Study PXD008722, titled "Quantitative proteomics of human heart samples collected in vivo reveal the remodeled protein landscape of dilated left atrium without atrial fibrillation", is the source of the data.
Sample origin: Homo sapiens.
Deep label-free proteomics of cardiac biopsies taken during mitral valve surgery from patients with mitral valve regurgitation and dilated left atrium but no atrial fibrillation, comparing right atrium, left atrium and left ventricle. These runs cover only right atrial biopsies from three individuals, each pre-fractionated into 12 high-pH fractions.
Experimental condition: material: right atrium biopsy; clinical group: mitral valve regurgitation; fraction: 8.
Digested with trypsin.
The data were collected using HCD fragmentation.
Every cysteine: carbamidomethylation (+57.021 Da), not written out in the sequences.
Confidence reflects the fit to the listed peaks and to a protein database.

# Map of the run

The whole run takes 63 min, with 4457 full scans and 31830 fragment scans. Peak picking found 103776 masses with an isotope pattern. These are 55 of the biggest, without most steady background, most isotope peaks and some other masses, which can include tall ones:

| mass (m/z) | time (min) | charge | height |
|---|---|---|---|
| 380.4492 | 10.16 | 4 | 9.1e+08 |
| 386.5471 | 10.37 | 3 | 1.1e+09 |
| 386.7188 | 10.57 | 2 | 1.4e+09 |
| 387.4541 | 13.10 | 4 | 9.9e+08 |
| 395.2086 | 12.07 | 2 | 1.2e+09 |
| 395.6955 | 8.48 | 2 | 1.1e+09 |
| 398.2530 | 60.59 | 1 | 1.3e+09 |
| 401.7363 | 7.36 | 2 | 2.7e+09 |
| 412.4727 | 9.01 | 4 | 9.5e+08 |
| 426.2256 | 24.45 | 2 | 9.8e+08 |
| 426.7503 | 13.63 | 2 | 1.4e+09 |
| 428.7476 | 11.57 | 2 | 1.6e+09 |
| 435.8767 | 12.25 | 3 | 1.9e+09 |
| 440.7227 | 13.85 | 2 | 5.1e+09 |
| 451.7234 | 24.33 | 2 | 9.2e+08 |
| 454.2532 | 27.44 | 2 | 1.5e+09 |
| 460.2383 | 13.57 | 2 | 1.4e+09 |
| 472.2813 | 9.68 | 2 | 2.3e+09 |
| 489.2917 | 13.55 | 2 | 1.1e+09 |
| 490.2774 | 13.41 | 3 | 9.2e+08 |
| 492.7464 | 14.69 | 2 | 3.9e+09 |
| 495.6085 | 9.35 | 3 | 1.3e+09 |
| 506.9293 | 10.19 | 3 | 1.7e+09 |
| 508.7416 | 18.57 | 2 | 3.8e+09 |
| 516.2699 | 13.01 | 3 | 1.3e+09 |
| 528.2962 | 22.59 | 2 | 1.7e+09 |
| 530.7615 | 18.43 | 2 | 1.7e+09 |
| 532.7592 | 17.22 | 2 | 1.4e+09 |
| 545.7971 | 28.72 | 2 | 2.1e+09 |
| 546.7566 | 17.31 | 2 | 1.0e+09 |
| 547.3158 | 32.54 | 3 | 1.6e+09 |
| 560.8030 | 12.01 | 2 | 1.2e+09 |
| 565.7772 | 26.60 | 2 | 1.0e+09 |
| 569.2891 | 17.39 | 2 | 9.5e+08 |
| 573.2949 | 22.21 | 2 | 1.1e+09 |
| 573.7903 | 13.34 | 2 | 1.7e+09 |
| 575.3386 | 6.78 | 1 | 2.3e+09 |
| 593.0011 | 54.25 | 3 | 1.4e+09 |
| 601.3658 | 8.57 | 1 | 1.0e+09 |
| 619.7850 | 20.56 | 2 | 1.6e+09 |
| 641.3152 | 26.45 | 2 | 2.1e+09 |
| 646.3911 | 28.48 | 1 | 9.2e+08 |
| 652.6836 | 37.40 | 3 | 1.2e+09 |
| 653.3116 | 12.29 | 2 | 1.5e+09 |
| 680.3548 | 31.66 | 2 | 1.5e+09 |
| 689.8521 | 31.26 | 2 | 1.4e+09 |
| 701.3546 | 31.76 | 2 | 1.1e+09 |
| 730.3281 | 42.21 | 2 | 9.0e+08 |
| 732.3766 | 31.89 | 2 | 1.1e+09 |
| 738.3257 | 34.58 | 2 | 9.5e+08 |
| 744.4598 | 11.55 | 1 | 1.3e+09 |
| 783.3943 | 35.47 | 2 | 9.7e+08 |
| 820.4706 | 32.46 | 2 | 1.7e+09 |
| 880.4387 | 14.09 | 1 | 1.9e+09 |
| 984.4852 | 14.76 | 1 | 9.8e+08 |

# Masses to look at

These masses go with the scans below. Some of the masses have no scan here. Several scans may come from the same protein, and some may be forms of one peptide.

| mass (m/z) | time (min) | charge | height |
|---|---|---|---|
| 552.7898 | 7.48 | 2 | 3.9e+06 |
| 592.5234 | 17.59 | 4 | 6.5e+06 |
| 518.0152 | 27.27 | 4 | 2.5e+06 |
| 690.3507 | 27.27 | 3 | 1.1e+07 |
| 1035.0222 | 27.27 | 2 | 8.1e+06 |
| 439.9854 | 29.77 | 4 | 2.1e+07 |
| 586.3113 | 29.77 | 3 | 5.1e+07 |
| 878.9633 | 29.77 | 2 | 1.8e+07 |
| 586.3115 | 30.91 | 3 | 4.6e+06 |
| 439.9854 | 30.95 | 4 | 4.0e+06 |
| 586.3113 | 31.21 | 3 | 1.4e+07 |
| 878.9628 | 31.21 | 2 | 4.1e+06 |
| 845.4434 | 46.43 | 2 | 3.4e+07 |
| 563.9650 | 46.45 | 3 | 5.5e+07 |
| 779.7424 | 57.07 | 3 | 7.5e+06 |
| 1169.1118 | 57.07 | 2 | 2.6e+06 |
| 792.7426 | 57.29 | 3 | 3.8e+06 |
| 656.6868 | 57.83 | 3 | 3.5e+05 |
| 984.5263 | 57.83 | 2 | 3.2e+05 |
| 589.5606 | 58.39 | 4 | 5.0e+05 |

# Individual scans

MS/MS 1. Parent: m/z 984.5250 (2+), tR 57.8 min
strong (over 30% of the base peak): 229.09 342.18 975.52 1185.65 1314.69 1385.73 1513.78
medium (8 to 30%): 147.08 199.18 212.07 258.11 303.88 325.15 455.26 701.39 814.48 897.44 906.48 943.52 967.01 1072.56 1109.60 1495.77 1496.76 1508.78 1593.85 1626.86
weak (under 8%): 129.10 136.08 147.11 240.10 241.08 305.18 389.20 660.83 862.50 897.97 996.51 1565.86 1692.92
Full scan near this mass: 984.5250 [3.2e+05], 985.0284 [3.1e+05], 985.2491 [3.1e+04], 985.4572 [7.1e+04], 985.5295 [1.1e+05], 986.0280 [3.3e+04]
Ion assignments:
147.08	y1
701.39	y6
814.48	y7
943.52	y8
1072.56	y9
1185.65	y10
1314.69	y11
1385.73	y12
1513.78	y13
1626.86	y14
229.09	b2
342.18	b3
455.26	b4
1593.85	b14
1692.92	b15
258.11	y2-H2O
1495.77	y13-H2O
1496.76	y13-NH3
212.07	b2-NH3
325.15	b3-NH3
1565.86	a14
975.52	precursor-H2O++
Top candidate: NNLLQAELEELRAVVEQ
Probability correct: 0.99
Source protein: Myosin-6 (MYH6, P13533) (or a close relative)

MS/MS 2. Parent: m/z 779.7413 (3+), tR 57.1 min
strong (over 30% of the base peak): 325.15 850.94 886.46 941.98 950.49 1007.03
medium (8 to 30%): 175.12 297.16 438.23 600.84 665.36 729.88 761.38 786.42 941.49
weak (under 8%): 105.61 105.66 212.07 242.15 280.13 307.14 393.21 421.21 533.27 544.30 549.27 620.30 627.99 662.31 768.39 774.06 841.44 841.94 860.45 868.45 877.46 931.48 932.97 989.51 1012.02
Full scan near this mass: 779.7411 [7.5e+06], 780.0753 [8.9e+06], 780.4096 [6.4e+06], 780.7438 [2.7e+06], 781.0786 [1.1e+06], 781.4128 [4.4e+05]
Ion assignments:
175.12	y1
533.27	y4
662.31	y5
761.38	y6
860.45	y7
931.48	y8
544.30	y9++
600.84	y10++
665.36	y11++
729.88	y12++
786.42	y13++
850.94	y14++
886.46	y15++
950.49	y16++
1007.03	y17++
212.07	b2
325.15	b3
438.23	b4
841.94	y14-H2O++
877.46	y15-H2O++
941.49	y16-H2O++
941.98	y16-NH3++
307.14	b3-H2O
421.21	b4-NH3
549.27	b5-NH3
620.30	b6-NH3
297.16	a3
774.06	precursor-NH3+++
242.15	int LQ
Top candidate: N(-17.03)NLLQAELEELRAVVEQTER
Probability correct: 0.35
Alternative assignments: NN(-17.03)LLQAELEELRAVVEQTER 0.35
Same sequence; the site is what is uncertain.
Source protein: Myosin-6 (MYH6, P13533) (or a close relative), if the peptide is right

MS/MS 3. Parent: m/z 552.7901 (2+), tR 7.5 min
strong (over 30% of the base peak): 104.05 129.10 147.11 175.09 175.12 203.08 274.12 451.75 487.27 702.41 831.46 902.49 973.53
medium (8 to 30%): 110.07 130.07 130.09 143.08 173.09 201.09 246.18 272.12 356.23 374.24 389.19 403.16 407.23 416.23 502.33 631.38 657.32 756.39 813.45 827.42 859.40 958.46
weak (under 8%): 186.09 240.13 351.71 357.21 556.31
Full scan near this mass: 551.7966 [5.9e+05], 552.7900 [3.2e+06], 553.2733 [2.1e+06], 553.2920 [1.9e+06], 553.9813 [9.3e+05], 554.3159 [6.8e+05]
Ion assignments:
147.11	y1
246.18	y2
374.24	y3
502.33	y4
631.38	y5
702.41	y6
351.71	y6++
831.46	y7
416.23	y7++
902.49	y8
451.75	y8++
973.53	y9
487.27	y9++
203.08	b2
274.12	b3
403.16	b4
859.40	b8
958.46	b9
129.10	y1-H2O
130.09	y1-NH3
356.23	y3-H2O
357.21	y3-NH3
813.45	y7-H2O
407.23	y7-H2O++
175.09	a2
143.08	int AA
173.09	int AE-CO
201.09	int AE
272.12	int AAE
104.05	imm(M)
Top candidate: MAAEAQ(+0.98)KQVK
Probability correct: 0.99
Source protein: Myosin-6 (MYH6, P13533) (or a close relative)

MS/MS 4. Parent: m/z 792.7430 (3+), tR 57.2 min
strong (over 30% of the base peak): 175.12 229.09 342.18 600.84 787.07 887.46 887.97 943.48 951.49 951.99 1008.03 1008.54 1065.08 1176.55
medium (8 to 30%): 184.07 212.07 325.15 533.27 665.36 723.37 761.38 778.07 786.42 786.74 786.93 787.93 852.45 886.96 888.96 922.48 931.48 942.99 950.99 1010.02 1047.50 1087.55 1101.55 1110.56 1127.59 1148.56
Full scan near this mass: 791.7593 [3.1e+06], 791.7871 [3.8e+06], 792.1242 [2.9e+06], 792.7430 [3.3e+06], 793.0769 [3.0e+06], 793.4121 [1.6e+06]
Ion assignments:
175.12	y1
533.27	y4
761.38	y6
931.48	y8
600.84	y10++
665.36	y11++
786.42	y13++
229.09	b2
342.18	b3
1047.50	b9
1176.55	b10
723.37	b12++
922.48	b16++
1101.55	b19++
212.07	b2-NH3
325.15	b3-NH3
1148.56	a10
786.74	precursor-H2O+++
787.07	precursor-NH3+++
Top candidate: NNLLQAELEELRAVVEQTER, carrying a sodium ion in place of a proton (+21.982 Da) at an undetermined site
Probability correct: 0.40
Source protein: Myosin-6 (MYH6, P13533) (or a close relative), if the peptide is right

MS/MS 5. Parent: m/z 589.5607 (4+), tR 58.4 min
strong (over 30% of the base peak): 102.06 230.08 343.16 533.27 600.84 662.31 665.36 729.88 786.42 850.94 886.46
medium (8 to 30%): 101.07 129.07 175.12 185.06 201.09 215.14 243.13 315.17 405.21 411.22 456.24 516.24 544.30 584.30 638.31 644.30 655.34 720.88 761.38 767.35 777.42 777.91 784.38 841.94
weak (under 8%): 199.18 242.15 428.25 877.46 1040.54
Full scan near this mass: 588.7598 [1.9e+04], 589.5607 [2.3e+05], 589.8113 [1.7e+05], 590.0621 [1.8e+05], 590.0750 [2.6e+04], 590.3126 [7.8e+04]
Ion assignments:
175.12	y1
405.21	y3
533.27	y4
662.31	y5
761.38	y6
544.30	y9++
600.84	y10++
665.36	y11++
729.88	y12++
786.42	y13++
850.94	y14++
886.46	y15++
230.08	b2
343.16	b3
456.24	b4
584.30	b5
655.34	b6
784.38	b7
516.24	y4-NH3
644.30	y5-H2O
720.88	y12-H2O++
777.42	y13-H2O++
777.91	y13-NH3++
841.94	y14-H2O++
877.46	y15-H2O++
638.31	b6-NH3
767.35	b7-NH3
315.17	a3
428.25	a4
201.09	int AE
215.14	int EL-CO
242.15	int LQ
243.13	int EL
101.07	imm(Q)
102.06	imm(E)
Top candidate: N(+0.98)NLLQAELEELRAVVEQTER
Probability correct: 0.70
Alternative assignments: NN(+0.98)LLQAELEELRAVVEQTER 0.30
Same sequence; the site is what is uncertain.
Source protein: Myosin-6 (MYH6, P13533) (or a close relative)

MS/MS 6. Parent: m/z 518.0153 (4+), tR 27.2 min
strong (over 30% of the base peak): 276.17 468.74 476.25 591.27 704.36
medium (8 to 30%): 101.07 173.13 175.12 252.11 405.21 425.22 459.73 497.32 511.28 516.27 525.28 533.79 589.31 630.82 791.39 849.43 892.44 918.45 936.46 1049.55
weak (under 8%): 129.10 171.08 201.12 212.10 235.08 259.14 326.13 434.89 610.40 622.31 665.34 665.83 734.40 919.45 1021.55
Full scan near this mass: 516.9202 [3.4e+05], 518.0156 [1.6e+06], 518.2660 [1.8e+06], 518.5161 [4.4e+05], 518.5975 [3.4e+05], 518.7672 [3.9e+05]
Ion assignments:
175.12	y1
276.17	y2
405.21	y3
476.25	y4
591.27	y5
704.36	y6
791.39	y7
892.44	y8
252.11	b2
734.40	b6
849.43	b7
425.22	b7++
936.46	b8
468.74	b8++
1049.55	b9
525.28	b9++
589.31	b10++
259.14	y2-NH3
235.08	b2-NH3
918.45	b8-H2O
919.45	b8-NH3
459.73	b8-H2O++
516.27	b9-H2O++
630.82	b11-H2O++
1021.55	a9
173.13	int SL-CO
201.12	int SL
101.07	imm(Q)
Top candidate: NHQRVVDSLQTSLDAETR
Probability correct: 0.99
Source protein: Myosin-6 (MYH6, P13533)

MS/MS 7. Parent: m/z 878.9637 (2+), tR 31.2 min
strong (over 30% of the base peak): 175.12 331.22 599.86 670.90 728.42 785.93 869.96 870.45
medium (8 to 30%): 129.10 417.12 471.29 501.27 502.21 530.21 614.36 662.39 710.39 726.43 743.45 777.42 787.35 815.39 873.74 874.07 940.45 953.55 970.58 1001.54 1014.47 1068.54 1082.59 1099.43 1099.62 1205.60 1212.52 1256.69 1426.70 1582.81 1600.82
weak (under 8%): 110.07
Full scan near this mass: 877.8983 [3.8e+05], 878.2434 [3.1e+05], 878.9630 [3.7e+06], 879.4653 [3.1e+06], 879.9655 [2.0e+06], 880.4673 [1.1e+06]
Ion assignments:
175.12	y1
331.22	y2
743.45	y6
970.58	y8
1099.62	y9
614.36	y10++
670.90	y11++
728.42	y12++
785.93	y13++
417.12	b4
530.21	b5
787.35	b7
1014.47	b9
1426.70	b13
1582.81	b14
726.43	y6-NH3
953.55	y8-NH3
1082.59	y9-NH3
662.39	y11-NH3++
777.42	y13-NH3++
502.21	a5
869.96	precursor-H2O++
870.45	precursor-NH3++
Top candidate: AN(+0.98)DDLKENIAIVERR
Probability correct: 0.98
Source protein: Myosin-6 (MYH6, P13533) (or a close relative)

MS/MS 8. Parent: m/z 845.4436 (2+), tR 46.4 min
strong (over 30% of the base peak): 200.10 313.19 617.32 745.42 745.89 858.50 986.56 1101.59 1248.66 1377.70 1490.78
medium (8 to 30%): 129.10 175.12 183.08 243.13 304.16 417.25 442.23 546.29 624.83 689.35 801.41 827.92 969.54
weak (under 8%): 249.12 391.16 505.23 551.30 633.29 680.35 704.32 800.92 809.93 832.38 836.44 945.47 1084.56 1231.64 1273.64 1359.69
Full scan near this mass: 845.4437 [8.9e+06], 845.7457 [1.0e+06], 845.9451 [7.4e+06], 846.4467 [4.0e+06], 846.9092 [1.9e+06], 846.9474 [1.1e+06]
Ion assignments:
175.12	y1
304.16	y2
417.25	y3
546.29	y4
617.32	y5
745.42	y6
858.50	y7
986.56	y8
1101.59	y9
551.30	y9++
1248.66	y10
624.83	y10++
1377.70	y11
689.35	y11++
1490.78	y12
745.89	y12++
809.93	y13++
200.10	b2
313.19	b3
442.23	b4
704.32	b6
832.38	b7
945.47	b8
1273.64	b11
969.54	y8-NH3
1084.56	y9-NH3
1231.64	y10-NH3
1359.69	y11-H2O
680.35	y11-H2O++
800.92	y13-H2O++
801.41	y13-NH3++
183.08	b2-NH3
836.44	precursor-H2O++
243.13	int LE
391.16	int FN(+0.98)Q
505.23	int LEFN(+0.98)
Top candidate: AQLEFN(+0.98)QIKAEIER
Probability correct: 0.99
Source protein: Myosin-6 (MYH6, P13533) (or a close relative)

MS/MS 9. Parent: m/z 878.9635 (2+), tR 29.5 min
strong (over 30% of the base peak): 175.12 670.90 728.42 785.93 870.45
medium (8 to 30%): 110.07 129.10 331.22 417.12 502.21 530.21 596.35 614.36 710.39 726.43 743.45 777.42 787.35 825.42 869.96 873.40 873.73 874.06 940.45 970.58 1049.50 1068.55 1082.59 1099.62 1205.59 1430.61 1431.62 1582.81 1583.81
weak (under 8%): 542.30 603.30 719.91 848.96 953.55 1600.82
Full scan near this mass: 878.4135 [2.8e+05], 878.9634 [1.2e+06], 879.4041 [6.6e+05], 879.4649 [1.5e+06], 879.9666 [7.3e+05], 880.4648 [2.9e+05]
The same precursor as scan 7, but 2 min earlier. Shared peaks include that scan's y2, y6, y8, y9, y10++, y11++, y12++ and y13++.
Ion assignments:
175.12	y1
331.22	y2
743.45	y6
970.58	y8
1099.62	y9
614.36	y10++
670.90	y11++
728.42	y12++
785.93	y13++
417.12	b4
530.21	b5
787.35	b7
1582.81	b14
542.30	y4-NH3
726.43	y6-NH3
953.55	y8-NH3
1082.59	y9-NH3
719.91	y12-NH3++
777.42	y13-NH3++
502.21	a5
869.96	precursor-H2O++
870.45	precursor-NH3++
1583.81	b14 isotope
Top candidate: AN(+0.98)DDLKENIAIVERR
Probability correct: 0.99
Source protein: Myosin-6 (MYH6, P13533) (or a close relative)

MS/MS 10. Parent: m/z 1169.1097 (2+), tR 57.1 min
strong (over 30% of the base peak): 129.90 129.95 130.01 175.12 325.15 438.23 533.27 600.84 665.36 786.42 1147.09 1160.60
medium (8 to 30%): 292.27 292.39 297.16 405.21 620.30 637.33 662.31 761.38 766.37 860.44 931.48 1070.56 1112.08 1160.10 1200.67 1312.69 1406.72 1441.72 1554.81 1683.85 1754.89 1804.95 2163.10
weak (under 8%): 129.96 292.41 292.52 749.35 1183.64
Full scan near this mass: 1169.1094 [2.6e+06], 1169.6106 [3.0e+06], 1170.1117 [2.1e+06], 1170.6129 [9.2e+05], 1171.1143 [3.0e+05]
Ion assignments:
175.12	y1
405.21	y3
533.27	y4
662.31	y5
761.38	y6
860.44	y7
931.48	y8
1200.67	y10
600.84	y10++
665.36	y11++
786.42	y13++
1112.08	y19++
325.15	b3
438.23	b4
637.33	b6
766.37	b7
1406.72	b12
1804.95	b16
2163.10	b19
1070.56	y9-NH3
1183.64	y10-NH3
1312.69	y11-NH3
1441.72	y12-NH3
1554.81	y13-NH3
1683.85	y14-NH3
1754.89	y15-NH3
620.30	b6-NH3
749.35	b7-NH3
297.16	a3
1160.10	precursor-H2O++
1160.60	precursor-NH3++
Top candidate: NN(-17.03)LLQAELEELRAVVEQTER
Probability correct: 0.65
Alternative assignments: N(-17.03)NLLQAELEELRAVVEQTER 0.10
Same sequence; the site is what is uncertain.
Source protein: Myosin-6 (MYH6, P13533) (or a close relative), if the peptide is right

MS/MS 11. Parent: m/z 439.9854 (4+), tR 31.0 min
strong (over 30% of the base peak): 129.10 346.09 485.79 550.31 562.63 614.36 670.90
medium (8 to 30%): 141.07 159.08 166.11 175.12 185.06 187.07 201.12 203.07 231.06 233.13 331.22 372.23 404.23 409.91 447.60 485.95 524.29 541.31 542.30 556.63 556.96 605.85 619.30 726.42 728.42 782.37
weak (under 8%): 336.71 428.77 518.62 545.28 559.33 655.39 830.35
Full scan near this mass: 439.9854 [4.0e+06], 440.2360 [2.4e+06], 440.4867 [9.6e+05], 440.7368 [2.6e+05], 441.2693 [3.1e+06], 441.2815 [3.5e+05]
Same neutral mass as scan 9, in a different charge state. Shared peaks include scan 9's y1, y2, y10++, y11++ and y12++.
Ion assignments:
175.12	y1
331.22	y2
166.11	y2++
559.33	y4
336.71	y5++
372.23	y6++
428.77	y7++
485.79	y8++
550.31	y9++
614.36	y10++
409.91	y10+++
670.90	y11++
447.60	y11+++
728.42	y12++
485.95	y12+++
524.29	y13+++
562.63	y14+++
187.07	b2
542.30	y4-NH3
655.39	y5-NH3
726.42	y6-NH3
541.31	y9-H2O++
605.85	y10-NH3++
159.08	a2
203.07	int N(+0.98)D-CO
231.06	int N(+0.98)D
346.09	int N(+0.98)DD
Top candidate: AN(+0.98)DDLKENIAIVERR
Probability correct: 0.95
Source protein: Myosin-6 (MYH6, P13533) (or a close relative)

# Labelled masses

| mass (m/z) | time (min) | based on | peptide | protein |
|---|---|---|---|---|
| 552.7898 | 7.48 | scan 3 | MAAEAQ(+0.98)KQVK | MYH6 (or a close relative) |
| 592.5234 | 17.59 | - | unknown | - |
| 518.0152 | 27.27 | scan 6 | NHQRVVDSLQTSLDAETR | MYH6 |
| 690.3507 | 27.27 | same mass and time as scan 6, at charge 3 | NHQRVVDSLQTSLDAETR | MYH6 |
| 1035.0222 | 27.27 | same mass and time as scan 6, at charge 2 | NHQRVVDSLQTSLDAETR | MYH6 |
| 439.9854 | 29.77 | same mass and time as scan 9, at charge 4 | AN(+0.98)DDLKENIAIVERR | MYH6 (or a close relative) |
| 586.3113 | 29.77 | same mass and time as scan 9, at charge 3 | AN(+0.98)DDLKENIAIVERR | MYH6 (or a close relative) |
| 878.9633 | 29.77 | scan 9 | AN(+0.98)DDLKENIAIVERR | MYH6 (or a close relative) |
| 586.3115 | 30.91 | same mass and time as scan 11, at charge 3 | AN(+0.98)DDLKENIAIVERR | MYH6 (or a close relative) |
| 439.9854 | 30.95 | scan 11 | AN(+0.98)DDLKENIAIVERR | MYH6 (or a close relative) |
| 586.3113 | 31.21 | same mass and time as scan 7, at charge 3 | AN(+0.98)DDLKENIAIVERR | MYH6 (or a close relative) |
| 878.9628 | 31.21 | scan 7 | AN(+0.98)DDLKENIAIVERR | MYH6 (or a close relative) |
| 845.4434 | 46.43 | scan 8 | AQLEFN(+0.98)QIKAEIER | MYH6 (or a close relative) |
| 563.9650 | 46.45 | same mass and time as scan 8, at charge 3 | AQLEFN(+0.98)QIKAEIER | MYH6 (or a close relative) |
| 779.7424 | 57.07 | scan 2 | N(-17.03)NLLQAELEELRAVVEQTER (only a guess) | MYH6 (or a close relative), if the peptide is right |
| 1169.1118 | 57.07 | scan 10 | NN(-17.03)LLQAELEELRAVVEQTER (uncertain) | MYH6 (or a close relative), if the peptide is right |
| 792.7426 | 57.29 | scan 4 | NNLLQAELEELRAVVEQTER, carrying a sodium ion in place of a proton (+21.982 Da) at an undetermined site (only a guess) | MYH6 (or a close relative), if the peptide is right |
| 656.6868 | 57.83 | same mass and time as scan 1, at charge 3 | NNLLQAELEELRAVVEQ | MYH6 (or a close relative) |
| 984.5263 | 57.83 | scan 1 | NNLLQAELEELRAVVEQ | MYH6 (or a close relative) |
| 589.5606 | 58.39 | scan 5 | N(+0.98)NLLQAELEELRAVVEQTER (site uncertain) | MYH6 (or a close relative) |

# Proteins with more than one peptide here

- Scans 1, 3, 5, 6, 7, 8, 9 and 11: 6 peptides of Myosin-6 (MYH6, P13533). These scans cover residues 1563-1576, 1591-1608, 1637-1646 and 1665-1699 of its 1939 residues. 5 of the peptides could also come from a close relative. Scans 2, 4 and 10 may belong here too.